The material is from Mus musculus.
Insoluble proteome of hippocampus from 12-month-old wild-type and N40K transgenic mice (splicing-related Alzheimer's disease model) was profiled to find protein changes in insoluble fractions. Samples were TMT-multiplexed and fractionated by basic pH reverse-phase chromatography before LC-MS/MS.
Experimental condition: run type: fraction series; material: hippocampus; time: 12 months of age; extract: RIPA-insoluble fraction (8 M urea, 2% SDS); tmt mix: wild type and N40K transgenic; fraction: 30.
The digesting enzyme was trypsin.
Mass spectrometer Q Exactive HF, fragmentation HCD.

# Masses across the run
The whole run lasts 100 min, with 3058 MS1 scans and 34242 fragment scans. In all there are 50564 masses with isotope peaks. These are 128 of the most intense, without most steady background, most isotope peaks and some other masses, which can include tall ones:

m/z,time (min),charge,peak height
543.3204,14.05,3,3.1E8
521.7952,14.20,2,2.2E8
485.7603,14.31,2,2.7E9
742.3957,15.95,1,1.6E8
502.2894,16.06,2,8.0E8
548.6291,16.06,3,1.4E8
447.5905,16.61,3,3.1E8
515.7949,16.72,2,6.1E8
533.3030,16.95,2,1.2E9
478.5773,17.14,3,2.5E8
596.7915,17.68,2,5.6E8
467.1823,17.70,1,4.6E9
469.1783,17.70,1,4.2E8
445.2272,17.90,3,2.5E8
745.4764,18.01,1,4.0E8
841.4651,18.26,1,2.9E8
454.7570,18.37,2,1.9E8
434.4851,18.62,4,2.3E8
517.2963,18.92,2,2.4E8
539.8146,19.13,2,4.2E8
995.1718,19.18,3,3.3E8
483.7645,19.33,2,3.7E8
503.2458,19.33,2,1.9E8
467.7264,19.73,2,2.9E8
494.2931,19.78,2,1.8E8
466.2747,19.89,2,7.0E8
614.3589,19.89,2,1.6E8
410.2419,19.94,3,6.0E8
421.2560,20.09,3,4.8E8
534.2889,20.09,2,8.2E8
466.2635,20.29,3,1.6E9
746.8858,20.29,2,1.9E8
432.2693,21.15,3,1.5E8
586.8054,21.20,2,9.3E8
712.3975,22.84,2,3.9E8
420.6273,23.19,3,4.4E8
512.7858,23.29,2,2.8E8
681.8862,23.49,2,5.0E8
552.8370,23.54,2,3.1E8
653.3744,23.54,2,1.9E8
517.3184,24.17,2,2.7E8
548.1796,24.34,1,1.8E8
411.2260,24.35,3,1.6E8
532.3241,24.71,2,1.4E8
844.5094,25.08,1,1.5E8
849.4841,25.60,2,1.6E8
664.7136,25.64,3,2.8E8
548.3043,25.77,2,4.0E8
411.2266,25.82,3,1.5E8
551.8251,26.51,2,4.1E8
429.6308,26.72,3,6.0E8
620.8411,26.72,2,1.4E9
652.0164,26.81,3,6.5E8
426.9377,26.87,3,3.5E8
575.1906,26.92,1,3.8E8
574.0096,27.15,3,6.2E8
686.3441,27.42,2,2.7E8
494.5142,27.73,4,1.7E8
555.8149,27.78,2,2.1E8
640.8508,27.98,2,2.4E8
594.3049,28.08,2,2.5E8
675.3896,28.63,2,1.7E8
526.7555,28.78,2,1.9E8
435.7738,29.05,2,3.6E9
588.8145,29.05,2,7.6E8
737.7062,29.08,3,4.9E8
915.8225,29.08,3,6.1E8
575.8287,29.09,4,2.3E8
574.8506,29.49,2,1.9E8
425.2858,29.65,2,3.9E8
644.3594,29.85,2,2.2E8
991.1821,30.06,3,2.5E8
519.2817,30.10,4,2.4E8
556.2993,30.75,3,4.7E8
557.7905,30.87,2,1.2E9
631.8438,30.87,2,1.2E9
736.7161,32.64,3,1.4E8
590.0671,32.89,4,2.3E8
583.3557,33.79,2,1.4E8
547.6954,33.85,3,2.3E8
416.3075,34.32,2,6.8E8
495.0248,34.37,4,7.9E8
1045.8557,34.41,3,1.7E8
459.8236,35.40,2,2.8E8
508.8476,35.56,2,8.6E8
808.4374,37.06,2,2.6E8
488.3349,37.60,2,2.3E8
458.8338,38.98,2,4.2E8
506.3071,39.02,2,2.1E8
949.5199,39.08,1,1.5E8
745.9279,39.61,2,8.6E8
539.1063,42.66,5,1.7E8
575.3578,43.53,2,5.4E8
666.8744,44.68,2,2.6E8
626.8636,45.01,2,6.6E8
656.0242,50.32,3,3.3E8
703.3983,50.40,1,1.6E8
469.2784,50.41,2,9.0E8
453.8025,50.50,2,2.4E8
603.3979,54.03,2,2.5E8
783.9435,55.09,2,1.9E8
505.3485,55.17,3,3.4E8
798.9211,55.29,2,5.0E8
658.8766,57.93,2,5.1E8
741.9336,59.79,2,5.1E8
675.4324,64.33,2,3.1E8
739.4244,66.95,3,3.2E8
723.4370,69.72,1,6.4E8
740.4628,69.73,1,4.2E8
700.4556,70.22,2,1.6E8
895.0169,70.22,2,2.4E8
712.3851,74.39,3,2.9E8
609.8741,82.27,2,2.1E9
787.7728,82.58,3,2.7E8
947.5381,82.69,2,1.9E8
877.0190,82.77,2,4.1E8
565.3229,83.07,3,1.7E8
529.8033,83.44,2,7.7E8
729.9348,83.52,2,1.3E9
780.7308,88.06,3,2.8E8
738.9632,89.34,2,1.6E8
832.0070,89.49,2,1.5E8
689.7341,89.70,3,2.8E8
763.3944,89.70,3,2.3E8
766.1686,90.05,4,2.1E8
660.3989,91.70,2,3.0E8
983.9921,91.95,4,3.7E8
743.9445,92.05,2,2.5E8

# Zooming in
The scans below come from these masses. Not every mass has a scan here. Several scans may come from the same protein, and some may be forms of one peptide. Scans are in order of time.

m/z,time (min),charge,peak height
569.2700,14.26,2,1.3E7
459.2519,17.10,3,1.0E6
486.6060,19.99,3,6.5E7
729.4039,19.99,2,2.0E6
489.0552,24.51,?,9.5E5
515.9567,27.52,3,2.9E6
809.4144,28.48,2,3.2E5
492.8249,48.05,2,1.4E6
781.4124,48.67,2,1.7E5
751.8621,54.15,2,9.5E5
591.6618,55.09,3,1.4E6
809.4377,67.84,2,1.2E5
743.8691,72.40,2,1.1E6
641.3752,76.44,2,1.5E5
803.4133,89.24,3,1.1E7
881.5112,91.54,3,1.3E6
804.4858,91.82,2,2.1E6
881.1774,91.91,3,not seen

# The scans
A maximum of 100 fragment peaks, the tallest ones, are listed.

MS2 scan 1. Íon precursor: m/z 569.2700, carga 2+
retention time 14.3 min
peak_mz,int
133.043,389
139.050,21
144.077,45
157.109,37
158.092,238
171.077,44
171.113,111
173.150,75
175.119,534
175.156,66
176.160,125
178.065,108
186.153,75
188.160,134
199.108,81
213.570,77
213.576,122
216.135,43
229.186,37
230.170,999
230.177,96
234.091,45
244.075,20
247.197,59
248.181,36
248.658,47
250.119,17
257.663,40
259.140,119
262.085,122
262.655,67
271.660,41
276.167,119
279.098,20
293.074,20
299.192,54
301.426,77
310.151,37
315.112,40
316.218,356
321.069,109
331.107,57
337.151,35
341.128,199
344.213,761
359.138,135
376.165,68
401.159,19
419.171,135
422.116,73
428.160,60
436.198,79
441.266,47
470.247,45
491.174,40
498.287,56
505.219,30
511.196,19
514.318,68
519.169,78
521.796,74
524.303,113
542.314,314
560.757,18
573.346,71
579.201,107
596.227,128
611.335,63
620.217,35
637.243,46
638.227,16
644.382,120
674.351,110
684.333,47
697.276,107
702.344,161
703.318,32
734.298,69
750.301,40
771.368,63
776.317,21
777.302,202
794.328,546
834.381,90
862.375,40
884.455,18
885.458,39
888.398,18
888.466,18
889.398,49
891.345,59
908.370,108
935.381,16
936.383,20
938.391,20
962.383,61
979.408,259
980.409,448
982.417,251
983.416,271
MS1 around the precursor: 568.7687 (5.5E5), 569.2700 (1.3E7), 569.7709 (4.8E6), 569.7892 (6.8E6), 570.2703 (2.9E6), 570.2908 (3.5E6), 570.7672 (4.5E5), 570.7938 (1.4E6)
Top candidate: [TMT6plex]-NPTC[Carbamidomethyl]C[Carbamidomethyl]TR
Match confidence: 99%
Protein: Glypican-5 (Gpc5, Q8CAL5)
Fragment annotation:
intact tag 230.170
b1 344.213
y6 794.328
y1 175.119
imm(C(cam)) 133.043
a1 316.218
b3 542.314
y1-NH3 158.092
y6-NH3 777.302
internal-PTC[Carbamidomethyl]-H2O 341.128
b4 702.344
internal-PTC[Carbamidomethyl] 359.138
y3-NH3 419.171
y4 596.227
y2-NH3 259.140
y2 276.167
b3-H2O 524.303
a4 674.351
y4-NH3 579.201
y5 697.276
a5 834.381
y3 436.198
internal-PTC[Carbamidomethyl]C[Carbamidomethyl] 519.169
internal-TC[Carbamidomethyl]C[Carbamidomethyl] 422.116
a3 514.318
b4-H2O 684.333
b2 441.266
b5 862.375
y1-H2O 157.109
internal-PTC[Carbamidomethyl]C[Carbamidomethyl]T 620.217
y6-H2O 776.317
precursor-NH3(2+) 560.757

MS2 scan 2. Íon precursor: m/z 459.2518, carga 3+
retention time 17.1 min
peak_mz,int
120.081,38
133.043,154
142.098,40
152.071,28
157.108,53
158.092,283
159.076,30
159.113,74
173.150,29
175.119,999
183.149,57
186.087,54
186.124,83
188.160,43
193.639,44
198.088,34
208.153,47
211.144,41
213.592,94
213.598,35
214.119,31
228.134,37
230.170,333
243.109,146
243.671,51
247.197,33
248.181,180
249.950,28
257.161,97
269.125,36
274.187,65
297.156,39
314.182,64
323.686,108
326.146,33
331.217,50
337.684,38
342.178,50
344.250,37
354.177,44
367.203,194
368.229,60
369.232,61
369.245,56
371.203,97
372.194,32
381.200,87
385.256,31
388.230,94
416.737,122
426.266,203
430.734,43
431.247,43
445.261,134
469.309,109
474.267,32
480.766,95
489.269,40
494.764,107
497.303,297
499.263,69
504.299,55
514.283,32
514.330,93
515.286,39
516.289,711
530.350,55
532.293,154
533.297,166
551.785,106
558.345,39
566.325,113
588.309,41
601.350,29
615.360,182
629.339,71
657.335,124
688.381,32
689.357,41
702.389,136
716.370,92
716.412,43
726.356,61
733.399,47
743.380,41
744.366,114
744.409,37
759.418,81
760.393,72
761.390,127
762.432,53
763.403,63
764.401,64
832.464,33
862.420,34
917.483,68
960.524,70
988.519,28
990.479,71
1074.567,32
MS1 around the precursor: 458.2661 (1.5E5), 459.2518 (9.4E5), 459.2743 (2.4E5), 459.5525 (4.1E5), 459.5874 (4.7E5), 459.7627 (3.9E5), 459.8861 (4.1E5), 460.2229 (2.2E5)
Top candidate: [TMT6plex]-RGAC[Carbamidomethyl]SVGANVR
Match confidence: 99%
Protein: Tubulin-specific chaperone D (Tbcd, Q8BYA0)
Fragment annotation:
y1 175.119
y5 516.289
intact tag 230.170
b3-NH3 497.303
y1-NH3 158.092
b2-NH3 426.266
y6 615.360
imm(C(cam)) 133.043
internal-GAN 243.109
y7 702.389
b5 761.390
b4-NH3 657.335
b5-NH3 744.366
b8(2+) 494.764
b9(2+) 551.785
y2-NH3 257.161
y3-NH3 371.203
y3 388.230
b3 514.330
b5(2+) 381.200
internal-NV-CO 186.124
y10 990.479
a8 960.524
y5-NH3 499.263
b7 917.483
y2 274.187
internal-AN 186.087
y1-H2O 157.108
internal-VGAN 342.178
a5 733.399
b1(2+) 193.639
b6(2+) 430.734
b5-H2O 743.380
b4(2+) 337.684
internal-VGA 228.134
y8 862.420
b5-H2O(2+) 372.194
internal-NV 214.119
b8 988.519

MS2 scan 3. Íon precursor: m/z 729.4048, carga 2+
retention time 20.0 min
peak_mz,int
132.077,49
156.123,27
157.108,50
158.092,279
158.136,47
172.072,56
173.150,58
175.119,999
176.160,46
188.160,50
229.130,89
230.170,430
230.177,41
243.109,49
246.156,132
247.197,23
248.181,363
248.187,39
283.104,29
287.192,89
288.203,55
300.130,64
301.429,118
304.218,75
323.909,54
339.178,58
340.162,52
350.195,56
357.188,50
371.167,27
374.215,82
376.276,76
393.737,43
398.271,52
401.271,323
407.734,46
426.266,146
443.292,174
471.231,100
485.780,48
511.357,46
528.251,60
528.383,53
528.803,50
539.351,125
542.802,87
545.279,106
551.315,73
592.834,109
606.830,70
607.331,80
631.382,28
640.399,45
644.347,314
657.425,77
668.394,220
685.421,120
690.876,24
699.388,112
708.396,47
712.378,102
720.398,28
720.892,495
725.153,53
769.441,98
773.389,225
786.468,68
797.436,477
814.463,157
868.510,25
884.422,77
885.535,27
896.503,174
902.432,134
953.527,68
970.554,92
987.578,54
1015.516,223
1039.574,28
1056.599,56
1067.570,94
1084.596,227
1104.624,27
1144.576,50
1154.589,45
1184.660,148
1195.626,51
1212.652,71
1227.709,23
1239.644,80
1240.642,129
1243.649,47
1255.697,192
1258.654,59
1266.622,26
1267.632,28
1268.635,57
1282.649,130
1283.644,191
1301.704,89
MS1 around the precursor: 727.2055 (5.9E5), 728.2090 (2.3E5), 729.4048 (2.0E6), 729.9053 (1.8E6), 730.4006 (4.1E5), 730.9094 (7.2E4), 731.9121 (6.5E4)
Top candidate: [TMT6plex]-GRLEEVGNQAR
Match confidence: 99%
Protein: Apolipoprotein E (Apoe, P08226)
Fragment annotation:
y1 175.119
precursor-NH3(2+) 720.892
b5-NH3 797.436
intact tag 230.170
y6 644.347
y1-NH3 158.092
b8 1084.596
y7 773.389
y9 1015.516
b4-NH3 668.394
b6-NH3 896.503
b2 443.292
b5 814.463
a9 1184.660
b2-NH3 426.266
y8 902.432
y2 246.156
b3-NH3 539.351
b4 685.421
y5 545.279
y4-NH3 471.231
b8-NH3 1067.570
b7 970.554
b1 287.192
y2-NH3 229.130
b8(2+) 542.802
y3 374.215
b9(2+) isotope 607.331
y8-H2O 884.422
a4 657.425
b9 1212.652
b9(2+) 606.830
b7-NH3 953.527
a5 786.468
internal-GNQ 300.130
y5-NH3 528.251
a8 1056.599
internal-GN 172.072
a3 528.383
b9-NH3 1195.626
y3-NH3 357.188
y1-H2O 157.108
internal-NQ 243.109
b7(2+) 485.780
b5(2+) 407.734
y10-NH3 1154.589
precursor-H2O(2+) 720.398
internal-GNQA 371.167

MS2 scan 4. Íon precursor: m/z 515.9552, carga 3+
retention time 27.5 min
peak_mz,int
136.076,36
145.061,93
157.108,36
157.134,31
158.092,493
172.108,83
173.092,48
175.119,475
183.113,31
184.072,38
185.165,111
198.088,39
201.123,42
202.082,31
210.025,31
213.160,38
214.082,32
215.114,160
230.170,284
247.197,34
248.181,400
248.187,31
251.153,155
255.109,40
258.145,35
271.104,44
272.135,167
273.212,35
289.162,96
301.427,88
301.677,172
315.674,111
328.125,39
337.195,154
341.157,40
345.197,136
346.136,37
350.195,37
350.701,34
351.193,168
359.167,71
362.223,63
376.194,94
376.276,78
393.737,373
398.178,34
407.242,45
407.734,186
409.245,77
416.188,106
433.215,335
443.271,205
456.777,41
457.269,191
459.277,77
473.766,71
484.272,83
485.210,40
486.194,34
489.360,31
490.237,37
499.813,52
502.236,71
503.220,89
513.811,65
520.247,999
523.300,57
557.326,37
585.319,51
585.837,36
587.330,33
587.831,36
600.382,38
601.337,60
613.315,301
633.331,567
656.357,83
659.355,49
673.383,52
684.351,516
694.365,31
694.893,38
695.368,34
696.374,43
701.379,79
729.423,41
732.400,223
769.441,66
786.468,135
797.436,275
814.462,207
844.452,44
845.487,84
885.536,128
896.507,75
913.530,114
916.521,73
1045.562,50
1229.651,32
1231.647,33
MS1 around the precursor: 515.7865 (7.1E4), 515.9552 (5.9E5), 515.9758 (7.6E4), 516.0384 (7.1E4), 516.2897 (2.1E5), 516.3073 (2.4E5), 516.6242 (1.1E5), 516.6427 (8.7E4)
Top candidate: [TMT6plex]-DREALVISGSGGR
Match confidence: 99%
Protein: NCK-interacting protein with SH3 domain (Nckipsd, Q9ESJ4)
Fragment annotation:
y6 520.247
y7 633.331
b4-NH3 684.351
y1-NH3 158.092
y1 175.119
y5 433.215
b3-NH3 613.315
intact tag 230.170
b5-NH3 797.436
y8 732.400
b5 814.462
b6(2+) 457.269
b5(2+) 407.734
b4(2+) 351.193
y3-NH3 272.135
y2-NH3 215.114
b2(2+) 251.153
b1 345.197
a5 786.468
a6 885.536
b6 913.530
internal-LV-CO 185.165
b3(2+) 315.674
y5-NH3 416.188
y3 289.162
y4 376.194
internal-SG 145.061
y6-NH3 503.220
y9 845.487
b2-NH3 484.272
b4 701.379
b6-NH3 896.507
y10 916.521
y4-NH3 359.167
y6-H2O 502.236
b7(2+) 513.811
y12(2+) 601.337
a4 673.383
y11 1045.562
internal-IS 201.123
internal-GSG-H2O 184.072
internal-LV 213.160
b8(2+) 557.326
y1-H2O 157.108
b9(2+) 585.837
internal-ISG 258.145
internal-GSG 202.082
internal-IS-H2O 183.113

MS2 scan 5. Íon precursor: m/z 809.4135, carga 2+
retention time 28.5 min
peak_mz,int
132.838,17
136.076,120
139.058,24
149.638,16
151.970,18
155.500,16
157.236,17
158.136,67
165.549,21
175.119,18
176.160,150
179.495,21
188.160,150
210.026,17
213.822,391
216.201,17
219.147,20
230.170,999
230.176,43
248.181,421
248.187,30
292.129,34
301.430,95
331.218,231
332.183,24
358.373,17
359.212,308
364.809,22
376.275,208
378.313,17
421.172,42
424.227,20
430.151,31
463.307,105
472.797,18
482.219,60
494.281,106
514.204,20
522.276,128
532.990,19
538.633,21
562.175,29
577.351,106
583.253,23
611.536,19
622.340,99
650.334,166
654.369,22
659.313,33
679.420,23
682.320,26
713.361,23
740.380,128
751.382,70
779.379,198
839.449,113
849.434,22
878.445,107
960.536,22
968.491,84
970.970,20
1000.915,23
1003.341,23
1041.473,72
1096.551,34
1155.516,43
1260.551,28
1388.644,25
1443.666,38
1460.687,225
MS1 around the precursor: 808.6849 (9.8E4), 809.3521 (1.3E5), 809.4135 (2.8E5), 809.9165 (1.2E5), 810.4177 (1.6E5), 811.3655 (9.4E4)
Top candidate: [TMT6plex]-EYQEVM[Dioxidation]NSK[TMT6plex]
Match confidence: 90%
Protein: Keratin, type II cuticular Hb6 (Krt86, P97861) (or a close relative), a common contaminant
Fragment annotation:
intact tag 230.170
b1 359.212
a1 331.218
y1 376.275
b4 779.379
b3 650.334
b2 522.276
y4 740.380
imm(Y) 136.076
y5 839.449
b5 878.445
a2 494.281
y3 577.351
y2 463.307
a3 622.340
y6 968.491
b6 1041.473
a4 751.382
b7 1155.516
internal-YQE 421.172
y7 1096.551

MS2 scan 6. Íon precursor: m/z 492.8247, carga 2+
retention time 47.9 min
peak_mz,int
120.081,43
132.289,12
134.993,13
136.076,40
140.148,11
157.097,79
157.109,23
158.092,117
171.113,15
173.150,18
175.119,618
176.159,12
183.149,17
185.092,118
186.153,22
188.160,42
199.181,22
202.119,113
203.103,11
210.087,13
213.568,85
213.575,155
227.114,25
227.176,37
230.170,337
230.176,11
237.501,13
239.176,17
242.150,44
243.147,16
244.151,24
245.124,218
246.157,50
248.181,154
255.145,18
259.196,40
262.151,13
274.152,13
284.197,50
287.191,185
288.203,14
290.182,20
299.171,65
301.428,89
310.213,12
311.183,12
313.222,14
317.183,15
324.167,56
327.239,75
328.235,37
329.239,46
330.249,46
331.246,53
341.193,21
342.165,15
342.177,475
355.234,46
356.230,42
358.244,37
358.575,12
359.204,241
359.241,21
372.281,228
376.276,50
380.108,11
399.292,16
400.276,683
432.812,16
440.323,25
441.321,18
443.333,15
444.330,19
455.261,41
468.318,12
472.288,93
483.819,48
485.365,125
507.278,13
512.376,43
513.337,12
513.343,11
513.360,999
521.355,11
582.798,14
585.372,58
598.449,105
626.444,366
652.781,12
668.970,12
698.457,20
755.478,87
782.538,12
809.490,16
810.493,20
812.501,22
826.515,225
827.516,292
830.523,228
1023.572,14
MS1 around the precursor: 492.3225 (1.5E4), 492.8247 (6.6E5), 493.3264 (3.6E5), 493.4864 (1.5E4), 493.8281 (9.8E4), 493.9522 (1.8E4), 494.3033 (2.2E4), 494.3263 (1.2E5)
Top candidate: [TMT6plex]-GLLLPSR
Match confidence: 99%
Protein: Tubulin-specific chaperone D (Tbcd, Q8BYA0) (or a close relative)
Fragment annotation:
b3 513.360
b2 400.276
y1 175.119
y3-NH3 342.177
b4 626.444
intact tag 230.170
y3 359.204
a2 372.281
y2-NH3 245.124
b1 287.191
a3 485.365
internal-PS 185.092
y1-NH3 158.092
a4 598.449
y4 472.288
internal-PS-CO 157.097
y5 585.372
precursor-H2O(2+) 483.819
y4-NH3 455.261
a1 259.196
internal-LL 227.176
y1-H2O 157.109
internal-LL-CO 199.181
y3-H2O 341.193
y6 698.457
y2 262.151

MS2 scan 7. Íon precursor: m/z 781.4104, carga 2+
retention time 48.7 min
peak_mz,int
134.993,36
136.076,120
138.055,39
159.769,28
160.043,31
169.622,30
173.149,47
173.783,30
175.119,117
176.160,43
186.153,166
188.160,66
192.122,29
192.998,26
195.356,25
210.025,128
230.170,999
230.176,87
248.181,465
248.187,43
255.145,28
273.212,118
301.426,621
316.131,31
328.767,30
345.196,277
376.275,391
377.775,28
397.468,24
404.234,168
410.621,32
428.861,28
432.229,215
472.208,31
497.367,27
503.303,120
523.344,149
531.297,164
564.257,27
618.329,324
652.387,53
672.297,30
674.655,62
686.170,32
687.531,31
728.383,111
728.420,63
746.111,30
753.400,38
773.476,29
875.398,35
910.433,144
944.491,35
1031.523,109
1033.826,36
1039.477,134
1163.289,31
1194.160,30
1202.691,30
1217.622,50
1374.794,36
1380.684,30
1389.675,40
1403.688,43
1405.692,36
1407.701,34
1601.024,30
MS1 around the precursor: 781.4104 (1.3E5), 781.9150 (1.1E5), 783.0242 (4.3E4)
Top candidate: [TMT6plex]-DSVSYEEFK[TMT6plex]
Match confidence: 99%
Protein: Lysophosphatidylcholine acyltransferase 2 (Lpcat2, Q8BYI6)
Fragment annotation:
intact tag 230.170
y1 376.275
b4 618.329
b1 345.196
b2 432.229
a2 404.234
b3 531.297
y2 523.344
b6 910.433
b7 1039.477
a3 503.303
imm(Y) 136.076
y6 1031.523
y3 652.387
y8 1217.622
y5 944.491

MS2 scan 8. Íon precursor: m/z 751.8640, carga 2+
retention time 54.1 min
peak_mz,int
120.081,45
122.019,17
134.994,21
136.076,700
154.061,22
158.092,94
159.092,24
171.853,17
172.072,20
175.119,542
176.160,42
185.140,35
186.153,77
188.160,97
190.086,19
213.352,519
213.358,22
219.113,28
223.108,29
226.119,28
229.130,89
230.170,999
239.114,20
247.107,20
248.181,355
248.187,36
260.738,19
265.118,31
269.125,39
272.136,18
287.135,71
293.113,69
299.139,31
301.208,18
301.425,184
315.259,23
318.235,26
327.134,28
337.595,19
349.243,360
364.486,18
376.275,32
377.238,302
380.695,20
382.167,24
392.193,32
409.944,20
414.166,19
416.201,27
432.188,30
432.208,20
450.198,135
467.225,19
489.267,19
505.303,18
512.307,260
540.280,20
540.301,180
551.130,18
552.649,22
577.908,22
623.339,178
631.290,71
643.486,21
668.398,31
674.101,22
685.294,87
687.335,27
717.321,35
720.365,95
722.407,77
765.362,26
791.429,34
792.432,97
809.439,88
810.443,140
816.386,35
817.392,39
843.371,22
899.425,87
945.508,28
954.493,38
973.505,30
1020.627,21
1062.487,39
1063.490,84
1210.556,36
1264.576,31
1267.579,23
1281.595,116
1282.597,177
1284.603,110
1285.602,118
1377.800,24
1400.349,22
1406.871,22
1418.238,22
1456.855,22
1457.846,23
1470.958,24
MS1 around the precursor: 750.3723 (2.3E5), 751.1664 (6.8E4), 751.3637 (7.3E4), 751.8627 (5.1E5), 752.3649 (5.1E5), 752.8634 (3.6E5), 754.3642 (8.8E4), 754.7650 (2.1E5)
Top candidate: [TMT6plex]-FYM[Oxidation]VSYYER
Match confidence: 99%
Protein: WD repeat-containing protein 7 (Wdr7, Q920I9)
Fragment annotation:
intact tag 230.170
imm(Y) 136.076
y1 175.119
a1 349.243
b1 377.238
a2 512.307
b2 540.301
b3-CH4SO 623.339
y3-NH3 450.198
y1-NH3 158.092
b5-CH4SO 809.439
y7-CH4SO 899.425
b4-CH4SO 722.407
y2-NH3 287.135
imm(F) 120.081
y8-CH4SO 1062.487
y5 717.321
y6 816.386
b3 687.335
y3 467.225
internal-SYY 414.166

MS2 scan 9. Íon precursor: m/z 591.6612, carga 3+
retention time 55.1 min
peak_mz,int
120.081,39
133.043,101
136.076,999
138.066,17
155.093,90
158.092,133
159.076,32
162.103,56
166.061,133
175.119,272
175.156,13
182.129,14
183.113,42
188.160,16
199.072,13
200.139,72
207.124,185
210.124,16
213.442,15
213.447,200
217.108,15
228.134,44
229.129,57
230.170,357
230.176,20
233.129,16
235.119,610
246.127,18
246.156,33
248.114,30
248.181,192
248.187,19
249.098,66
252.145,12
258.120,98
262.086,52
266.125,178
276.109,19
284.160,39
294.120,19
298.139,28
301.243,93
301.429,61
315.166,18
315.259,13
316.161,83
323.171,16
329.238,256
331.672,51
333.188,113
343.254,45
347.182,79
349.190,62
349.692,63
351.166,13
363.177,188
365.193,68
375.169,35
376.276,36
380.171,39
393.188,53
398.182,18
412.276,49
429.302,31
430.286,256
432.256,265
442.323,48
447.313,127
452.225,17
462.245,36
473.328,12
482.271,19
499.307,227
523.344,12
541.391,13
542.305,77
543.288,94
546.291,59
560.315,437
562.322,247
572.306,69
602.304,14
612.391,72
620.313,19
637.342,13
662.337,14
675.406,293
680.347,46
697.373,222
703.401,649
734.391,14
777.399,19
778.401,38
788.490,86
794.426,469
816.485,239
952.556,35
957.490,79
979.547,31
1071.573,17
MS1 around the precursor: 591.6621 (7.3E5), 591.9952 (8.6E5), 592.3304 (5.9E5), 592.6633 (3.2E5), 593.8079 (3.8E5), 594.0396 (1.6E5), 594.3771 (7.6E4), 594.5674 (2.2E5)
Top candidate: [TMT6plex]-VTC[Carbamidomethyl]LLYPHQVSAR
Match confidence: 99%
Protein: WD repeat-containing protein 7 (Wdr7, Q920I9)
Fragment annotation:
imm(Y) 136.076
b4 703.401
internal-PH 235.119
y7 794.426
y5 560.315
intact tag 230.170
a4 675.406
y1 175.119
y4 432.256
b1 329.238
b2 430.286
a3 562.322
b5 816.485
y6 697.373
internal-PHQ 363.177
internal-PH-CO 207.124
internal-HQ 266.125
y1-NH3 158.092
y3 333.188
imm(C(cam)) 133.043
y5-NH3 543.288
a1 301.243
a5 788.490
y3-NH3 316.161
y8 957.490
y5-H2O 542.305
internal-QV-CO 200.139
b3-H2O 572.306
internal-HQV 365.193
y6(2+) 349.190
y2-NH3 229.129
internal-TC[Carbamidomethyl] 262.086
b2-H2O 412.276
y6-NH3 680.347
internal-QV 228.134
internal-PHQV 462.245
internal-TC[Carbamidomethyl]L 375.169
y2 246.156
internal-SA 159.076
b6 979.547
y7-NH3 777.399
internal-PHQVSA 620.313
internal-YPH 398.182
internal-QVS 315.166
internal-HQVS 452.225

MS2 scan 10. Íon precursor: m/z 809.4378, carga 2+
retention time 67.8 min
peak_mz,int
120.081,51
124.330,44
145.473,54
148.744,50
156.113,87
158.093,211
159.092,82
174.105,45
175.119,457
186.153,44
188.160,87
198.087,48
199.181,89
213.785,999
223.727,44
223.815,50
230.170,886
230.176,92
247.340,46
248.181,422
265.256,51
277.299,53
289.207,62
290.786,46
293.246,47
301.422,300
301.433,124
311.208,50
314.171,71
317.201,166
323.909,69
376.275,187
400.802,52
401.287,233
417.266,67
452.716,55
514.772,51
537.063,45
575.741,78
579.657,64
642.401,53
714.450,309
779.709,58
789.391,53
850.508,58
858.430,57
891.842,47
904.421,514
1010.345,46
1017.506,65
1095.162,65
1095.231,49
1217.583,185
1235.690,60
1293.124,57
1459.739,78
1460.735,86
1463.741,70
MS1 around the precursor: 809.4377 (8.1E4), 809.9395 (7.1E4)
Top candidate: [TMT6plex]-SQNTEDLAELIR
Match confidence: 99%
Protein: Short transient receptor potential channel 6 (Trpc6, Q61143)
Fragment annotation:
intact tag 230.170
b6 904.421
y1 175.119
y6 714.450
y3 401.287
y1-NH3 158.093
b9 1217.583
b1 317.201
internal-LAE 314.171
a2 417.266
b7 1017.506
a1 289.207
b5 789.391

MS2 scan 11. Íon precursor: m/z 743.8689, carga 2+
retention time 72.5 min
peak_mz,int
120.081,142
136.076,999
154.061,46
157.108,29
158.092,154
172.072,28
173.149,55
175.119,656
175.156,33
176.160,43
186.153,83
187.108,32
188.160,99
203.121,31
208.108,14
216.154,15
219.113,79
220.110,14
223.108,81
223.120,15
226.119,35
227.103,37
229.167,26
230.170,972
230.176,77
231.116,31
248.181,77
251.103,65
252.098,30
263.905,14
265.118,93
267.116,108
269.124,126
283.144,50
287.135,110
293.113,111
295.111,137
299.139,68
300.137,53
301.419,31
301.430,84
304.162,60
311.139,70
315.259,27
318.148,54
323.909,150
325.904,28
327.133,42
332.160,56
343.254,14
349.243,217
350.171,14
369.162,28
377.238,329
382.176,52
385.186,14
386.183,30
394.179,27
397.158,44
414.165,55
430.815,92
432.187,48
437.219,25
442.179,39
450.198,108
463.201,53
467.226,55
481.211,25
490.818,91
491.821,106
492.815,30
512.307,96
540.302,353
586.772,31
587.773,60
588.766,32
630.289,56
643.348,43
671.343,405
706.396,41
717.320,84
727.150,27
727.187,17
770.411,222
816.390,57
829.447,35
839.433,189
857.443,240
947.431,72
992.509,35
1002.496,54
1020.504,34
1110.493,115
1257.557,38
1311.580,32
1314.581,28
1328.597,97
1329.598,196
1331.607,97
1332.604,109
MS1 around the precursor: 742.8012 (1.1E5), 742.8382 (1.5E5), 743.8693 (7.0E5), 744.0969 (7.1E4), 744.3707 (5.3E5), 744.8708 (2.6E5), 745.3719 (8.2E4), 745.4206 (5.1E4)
Compared with scan 8, this peptide measures about 15.99 Da lighter. Recurring here: that scan's b1, b2, y1, y3, y5 and y6. Shifted by that mass: that scan's b3 to 671.343.
Top candidate: [TMT6plex]-FYMVSYYER
Match confidence: 99%
Protein: WD repeat-containing protein 7 (Wdr7, Q920I9)
Fragment annotation:
imm(Y) 136.076
intact tag 230.170
y1 175.119
b3 671.343
b2 540.302
b1 377.238
b5 857.443
b4 770.411
a1 349.243
b5-H2O 839.433
y1-NH3 158.092
imm(F) 120.081
internal-YM 295.111
y8 1110.493
internal-YE 293.113
y2-NH3 287.135
y3-NH3 450.198
internal-YM-CO 267.116
a2 512.307
internal-YE-CO 265.118
y5 717.320
internal-SY-CO 223.108
y7 947.431
internal-YY-CO 299.139
internal-SY 251.103
y2 304.162
y6 816.390
internal-VSY-H2O 332.160
y4 630.289
y3 467.226
internal-SYY 414.165
b6-H2O 1002.496
internal-MVS 318.148
internal-MVS-H2O 300.137
a3 643.348
internal-YY 327.133
a5 829.447
a6 992.509
b6 1020.504
internal-VS 187.108
internal-MV-CO 203.121
internal-MV 231.116
y1-H2O 157.108
internal-YMV 394.179
internal-YMVS 481.211
internal-VSY 350.171

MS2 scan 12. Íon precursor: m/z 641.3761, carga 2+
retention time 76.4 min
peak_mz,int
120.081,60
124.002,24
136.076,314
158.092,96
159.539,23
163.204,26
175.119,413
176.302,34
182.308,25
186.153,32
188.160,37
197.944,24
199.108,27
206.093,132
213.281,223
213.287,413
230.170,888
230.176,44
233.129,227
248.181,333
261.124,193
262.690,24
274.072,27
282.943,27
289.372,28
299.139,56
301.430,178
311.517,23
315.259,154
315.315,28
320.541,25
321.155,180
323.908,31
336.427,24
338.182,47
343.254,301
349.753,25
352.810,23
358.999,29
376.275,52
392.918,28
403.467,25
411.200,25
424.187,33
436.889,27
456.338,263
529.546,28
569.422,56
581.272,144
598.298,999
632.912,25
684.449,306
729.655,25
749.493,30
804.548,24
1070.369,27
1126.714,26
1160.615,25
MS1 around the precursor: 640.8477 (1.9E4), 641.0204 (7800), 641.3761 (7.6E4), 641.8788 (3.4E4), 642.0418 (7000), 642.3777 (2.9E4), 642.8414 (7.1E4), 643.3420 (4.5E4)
Top candidate: [TMT6plex]-LLLDPYYR
Match confidence: 60%
Other possibilities: [TMT6plex]-ILLDPYYR, 40%
Protein: Phosphatidylinositol-3-phosphate phosphatase MTMR7 (Mtmr7, Q9Z2C9) (or a close relative)
Fragment annotation (first sequence):
y4 598.298
intact tag 230.170
y1 175.119
imm(Y) 136.076
b4 684.449
b1 343.254
b2 456.338
internal-PY-CO 233.129
internal-PY 261.124
y2-NH3 321.155
a1 315.259
y4-NH3 581.272
y1-NH3 158.092
b3 569.422
y2 338.182
internal-PYY 424.187

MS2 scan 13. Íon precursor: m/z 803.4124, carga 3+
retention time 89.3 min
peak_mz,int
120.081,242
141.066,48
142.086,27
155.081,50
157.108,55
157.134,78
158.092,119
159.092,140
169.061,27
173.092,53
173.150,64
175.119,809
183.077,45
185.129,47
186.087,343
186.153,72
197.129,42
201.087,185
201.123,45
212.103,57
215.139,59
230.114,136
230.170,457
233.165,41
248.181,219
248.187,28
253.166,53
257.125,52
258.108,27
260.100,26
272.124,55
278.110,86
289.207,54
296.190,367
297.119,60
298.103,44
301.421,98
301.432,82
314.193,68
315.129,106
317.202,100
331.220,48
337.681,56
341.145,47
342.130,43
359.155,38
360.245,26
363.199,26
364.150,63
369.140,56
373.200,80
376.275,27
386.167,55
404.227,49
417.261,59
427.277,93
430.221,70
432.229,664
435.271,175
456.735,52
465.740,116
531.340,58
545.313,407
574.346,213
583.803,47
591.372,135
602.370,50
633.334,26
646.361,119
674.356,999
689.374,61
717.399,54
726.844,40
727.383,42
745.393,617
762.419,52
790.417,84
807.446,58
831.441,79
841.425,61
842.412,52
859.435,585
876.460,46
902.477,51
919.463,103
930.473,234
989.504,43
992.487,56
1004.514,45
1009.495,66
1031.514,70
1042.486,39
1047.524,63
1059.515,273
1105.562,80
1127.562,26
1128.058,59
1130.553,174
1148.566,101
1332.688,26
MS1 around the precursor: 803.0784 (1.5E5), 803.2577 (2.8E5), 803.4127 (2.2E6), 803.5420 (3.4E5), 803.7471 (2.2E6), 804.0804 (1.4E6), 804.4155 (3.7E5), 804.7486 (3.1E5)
Top candidate: [TMT6plex]-SDLEANAEALTQETDFLRR
Match confidence: 99%
Protein: Keratin, type II cuticular Hb6 (Krt86, P97861) (or a close relative), a common contaminant
Fragment annotation:
b4 674.356
y1 175.119
b2 432.229
b5 745.393
b6 859.435
intact tag 230.170
b3 545.313
y4(2+) 296.190
internal-AN 186.087
b8 1059.515
imm(F) 120.081
b7 930.473
y4-NH3 574.346
internal-EA 201.087
b9 1130.553
internal-TQ 230.114
y4 591.372
y1-NH3 158.092
a4 646.361
internal-EAN 315.129
y7-NH3 919.463
y9-NH3 1148.566
b1 317.202
y3-NH3 427.277
y6-NH3 790.417
a6 831.441
internal-AL-CO 157.134
a8 1031.514
y2-NH3 314.193
internal-TDF 364.150
y8-NH3 1047.524
b6-H2O 841.425
y5-NH3 689.374
internal-EAN-H2O 297.119
internal-LT 215.139
internal-FLR 417.261
y6 807.446
internal-TQ-H2O 212.103
internal-AEA 272.124
internal-EANA 386.167
y1-H2O 157.108
a1 289.207
a5 717.399
internal-EA-CO 173.092
b6-NH3 842.412
internal-ANA 257.125
a7 902.477
y6(2+) 404.227
y2 331.220
internal-TQE-H2O 341.145
internal-AL 185.129
internal-EA-H2O 183.077
b5-H2O 727.383
internal-LT-H2O 197.129
b8-NH3 1042.486
internal-TQE 359.155
internal-QE 258.108
y11-NH3 1332.688

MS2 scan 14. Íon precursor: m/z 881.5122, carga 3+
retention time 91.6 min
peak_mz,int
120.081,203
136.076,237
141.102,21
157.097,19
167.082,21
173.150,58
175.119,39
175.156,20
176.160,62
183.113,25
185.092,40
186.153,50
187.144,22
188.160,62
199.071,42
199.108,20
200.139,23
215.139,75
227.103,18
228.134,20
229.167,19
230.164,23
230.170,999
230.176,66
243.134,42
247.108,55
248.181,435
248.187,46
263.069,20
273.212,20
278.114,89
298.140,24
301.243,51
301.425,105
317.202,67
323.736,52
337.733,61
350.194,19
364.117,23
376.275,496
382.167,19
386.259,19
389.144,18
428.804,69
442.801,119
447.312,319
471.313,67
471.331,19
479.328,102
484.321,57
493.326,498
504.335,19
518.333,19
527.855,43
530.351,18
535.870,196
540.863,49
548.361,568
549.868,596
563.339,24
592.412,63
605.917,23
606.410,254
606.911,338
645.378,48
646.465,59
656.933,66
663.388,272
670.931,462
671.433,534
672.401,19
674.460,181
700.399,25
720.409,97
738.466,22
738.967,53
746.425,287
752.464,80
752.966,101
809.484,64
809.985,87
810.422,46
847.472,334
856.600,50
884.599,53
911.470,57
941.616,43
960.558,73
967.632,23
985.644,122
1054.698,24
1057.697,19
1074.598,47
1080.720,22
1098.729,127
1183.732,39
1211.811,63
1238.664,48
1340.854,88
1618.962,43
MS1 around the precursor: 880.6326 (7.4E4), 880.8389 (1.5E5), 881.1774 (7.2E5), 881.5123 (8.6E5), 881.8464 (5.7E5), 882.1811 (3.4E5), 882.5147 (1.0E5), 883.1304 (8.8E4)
Top candidate: [TMT6plex]-SK[TMT6plex]PLTLLEYNLTM[Oxidation]DTAK[TMT6plex] at M+1
Match confidence: 98%
Protein: WD repeat-containing protein 7 (Wdr7, Q920I9)
Fragment annotation:
intact tag 230.170
b6(2+) 549.868
y3 548.361
b8(2+) isotope 671.433
b5(2+) 493.326
y1 376.275
b8(2+) 670.931
b7(2+) isotope 606.911
y6-CH4SO 847.472
y2 447.312
y5-CH4SO 746.425
y4 663.388
b7(2+) 606.410
imm(Y) 136.076
b2 674.460
b6 1098.729
b5 985.644
b4(2+) 442.801
b9(2+) isotope 752.966
internal-YN 278.114
b8 1340.854
b10(2+) isotope 809.985
b9(2+) 752.464
internal-LT 215.139
y7-CH4SO 960.558
b1 317.202
b10(2+) 809.484
b7 1211.811
b2(2+) 337.733
a2 646.465
b5-H2O(2+) 484.321
y6 911.470
b4 884.599
a4 856.600
b6-H2O(2+) 540.863
y4-H2O 645.378
y8-CH4SO 1074.598
y5 810.422
internal-LE 243.134
internal-NL-CO 200.139
internal-TM[Oxidation]D 364.117
b5-H2O 967.632
internal-LT-CO 187.144
b6-H2O 1080.720
internal-M[Oxidation]D 263.069
internal-NL 228.134
b3(2+) 386.259
y3-H2O 530.351

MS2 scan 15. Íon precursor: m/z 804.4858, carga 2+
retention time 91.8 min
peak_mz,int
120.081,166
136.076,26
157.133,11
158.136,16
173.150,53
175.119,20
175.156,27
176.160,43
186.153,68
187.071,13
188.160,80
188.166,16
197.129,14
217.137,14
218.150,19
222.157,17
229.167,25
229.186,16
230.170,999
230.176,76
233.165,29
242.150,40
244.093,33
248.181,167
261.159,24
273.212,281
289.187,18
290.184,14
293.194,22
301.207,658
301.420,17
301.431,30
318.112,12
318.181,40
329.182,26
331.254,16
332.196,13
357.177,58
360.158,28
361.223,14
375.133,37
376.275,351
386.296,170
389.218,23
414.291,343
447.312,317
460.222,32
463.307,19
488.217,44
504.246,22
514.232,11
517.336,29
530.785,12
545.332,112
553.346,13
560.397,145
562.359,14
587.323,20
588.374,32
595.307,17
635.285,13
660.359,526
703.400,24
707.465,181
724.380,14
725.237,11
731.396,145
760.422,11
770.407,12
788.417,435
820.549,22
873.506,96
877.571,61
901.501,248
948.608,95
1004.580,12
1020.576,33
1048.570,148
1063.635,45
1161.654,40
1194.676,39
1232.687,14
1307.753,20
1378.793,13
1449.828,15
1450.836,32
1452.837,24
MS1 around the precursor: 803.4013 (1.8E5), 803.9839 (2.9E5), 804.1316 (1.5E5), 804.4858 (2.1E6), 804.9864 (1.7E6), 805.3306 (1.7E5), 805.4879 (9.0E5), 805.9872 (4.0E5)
Top candidate: [TMT6plex]-AIMDAGIFIAK[TMT6plex]
Match confidence: 99%
Protein: Phosphatidylinositol-3-phosphate phosphatase MTMR7 (Mtmr7, Q9Z2C9)
Fragment annotation:
intact tag 230.170
b1 301.207
b4 660.359
b6 788.417
y1 376.275
b2 414.291
y2 447.312
a1 273.212
b7 901.501
y4 707.465
a2 386.296
imm(F) 120.081
b8 1048.570
y3 560.397
b5 731.396
b3 545.332
a7 873.506
y7 948.608
y6 877.571
internal-DAGI 357.177
y8 1063.635
b9 1161.654
internal-AGI 242.150
internal-GIF 318.181
y9 1194.676
internal-MDAG 375.133
internal-DAG 244.093
a8 1020.576
internal-IF-CO 233.165
a3 517.336
internal-IMD 360.158
internal-IF 261.159
a5 703.400
internal-AGIF 389.218
y5 820.549
y10 1307.753
b10 1232.687
internal-FIA 332.196
internal-DA 187.071
b6-H2O 770.407
internal-MDA 318.112
a6 760.422

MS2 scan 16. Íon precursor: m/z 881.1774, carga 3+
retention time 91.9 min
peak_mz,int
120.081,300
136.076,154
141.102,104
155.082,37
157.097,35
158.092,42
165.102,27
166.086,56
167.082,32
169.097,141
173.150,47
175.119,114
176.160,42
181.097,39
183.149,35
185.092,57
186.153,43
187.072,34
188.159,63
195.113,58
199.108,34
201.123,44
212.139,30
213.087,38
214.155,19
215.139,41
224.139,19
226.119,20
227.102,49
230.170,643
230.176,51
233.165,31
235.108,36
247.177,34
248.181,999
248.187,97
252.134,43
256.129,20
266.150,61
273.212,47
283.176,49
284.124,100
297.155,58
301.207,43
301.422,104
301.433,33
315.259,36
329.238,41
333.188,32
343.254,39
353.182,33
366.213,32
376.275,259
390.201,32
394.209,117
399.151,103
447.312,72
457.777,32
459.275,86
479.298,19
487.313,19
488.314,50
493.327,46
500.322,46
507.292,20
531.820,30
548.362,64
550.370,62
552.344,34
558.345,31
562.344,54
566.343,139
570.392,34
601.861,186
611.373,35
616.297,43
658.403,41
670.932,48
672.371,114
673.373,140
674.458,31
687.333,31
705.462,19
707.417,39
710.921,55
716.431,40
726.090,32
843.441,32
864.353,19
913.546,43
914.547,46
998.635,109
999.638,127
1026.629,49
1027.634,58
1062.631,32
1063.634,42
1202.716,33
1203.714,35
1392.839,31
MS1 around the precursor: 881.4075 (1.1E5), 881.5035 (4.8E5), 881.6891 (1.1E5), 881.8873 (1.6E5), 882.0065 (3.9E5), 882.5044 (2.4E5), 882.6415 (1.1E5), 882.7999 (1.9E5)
Top candidate: [TMT6plex]-SK[TMT6plex]PLTLLEYNLTM[Oxidation]DTAK[TMT6plex]
Match confidence: 90%
Protein: WD repeat-containing protein 7 (Wdr7, Q920I9)
Fragment annotation:
intact tag 230.170
y1 376.275
imm(Y) 136.076
y2 447.312
y3 548.362
b8(2+) 670.932
b5(2+) 493.327
b2 674.458

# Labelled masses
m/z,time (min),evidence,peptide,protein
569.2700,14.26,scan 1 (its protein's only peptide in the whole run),[TMT6plex]-NPTC[Carbamidomethyl]C[Carbamidomethyl]TR,Gpc5 (rests on one peptide)
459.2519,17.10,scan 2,[TMT6plex]-RGAC[Carbamidomethyl]SVGANVR,Tbcd
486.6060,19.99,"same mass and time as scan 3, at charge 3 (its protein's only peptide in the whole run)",[TMT6plex]-GRLEEVGNQAR,Apoe (rests on one peptide)
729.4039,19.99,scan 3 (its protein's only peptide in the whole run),[TMT6plex]-GRLEEVGNQAR,Apoe (rests on one peptide)
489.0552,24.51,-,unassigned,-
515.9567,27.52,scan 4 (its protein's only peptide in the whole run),[TMT6plex]-DREALVISGSGGR,Nckipsd (rests on one peptide)
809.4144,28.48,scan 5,[TMT6plex]-EYQEVM[Dioxidation]NSK[TMT6plex],"Krt86 (or a close relative), a contaminant"
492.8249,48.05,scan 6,[TMT6plex]-GLLLPSR,Tbcd (or a close relative)
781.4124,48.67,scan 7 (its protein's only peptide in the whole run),[TMT6plex]-DSVSYEEFK[TMT6plex],Lpcat2 (rests on one peptide)
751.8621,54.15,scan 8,[TMT6plex]-FYM[Oxidation]VSYYER,Wdr7
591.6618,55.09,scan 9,[TMT6plex]-VTC[Carbamidomethyl]LLYPHQVSAR,Wdr7
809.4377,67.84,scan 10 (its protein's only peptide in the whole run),[TMT6plex]-SQNTEDLAELIR,Trpc6 (rests on one peptide)
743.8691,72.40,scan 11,[TMT6plex]-FYMVSYYER,Wdr7
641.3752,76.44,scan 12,[TMT6plex]-LLLDPYYR (I or L uncertain),Mtmr7 (or a close relative)
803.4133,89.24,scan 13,[TMT6plex]-SDLEANAEALTQETDFLRR,"Krt86 (or a close relative), a contaminant"
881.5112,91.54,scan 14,[TMT6plex]-SK[TMT6plex]PLTLLEYNLTM[Oxidation]DTAK[TMT6plex] at M+1,Wdr7
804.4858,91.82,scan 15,[TMT6plex]-AIMDAGIFIAK[TMT6plex],Mtmr7
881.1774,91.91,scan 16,[TMT6plex]-SK[TMT6plex]PLTLLEYNLTM[Oxidation]DTAK[TMT6plex],Wdr7

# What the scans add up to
- Scans 2 and 6: 2 peptides of Tubulin-specific chaperone D (Tbcd, Q8BYA0). These scans cover residues 432-438 and 456-466 of its 1196 residues. 1 of the peptides could also come from a close relative.
- Scans 5 and 13: 2 peptides of Keratin, type II cuticular Hb6 (Krt86, P97861), a common contaminant. These scans cover residues 223-241 and 388-396 of its 486 residues. Each could also come from a close relative.
- Scans 8, 9, 11, 14 and 16: 3 peptides of WD repeat-containing protein 7 (Wdr7, Q920I9). These scans cover residues 467-479, 785-801 and 1355-1363 of its 1489 residues.
- Scans 12 and 15: 2 peptides of Phosphatidylinositol-3-phosphate phosphatase MTMR7 (Mtmr7, Q9Z2C9). These scans cover residues 315-325 and 354-361 of its 660 residues. 1 of the peptides could also come from a close relative.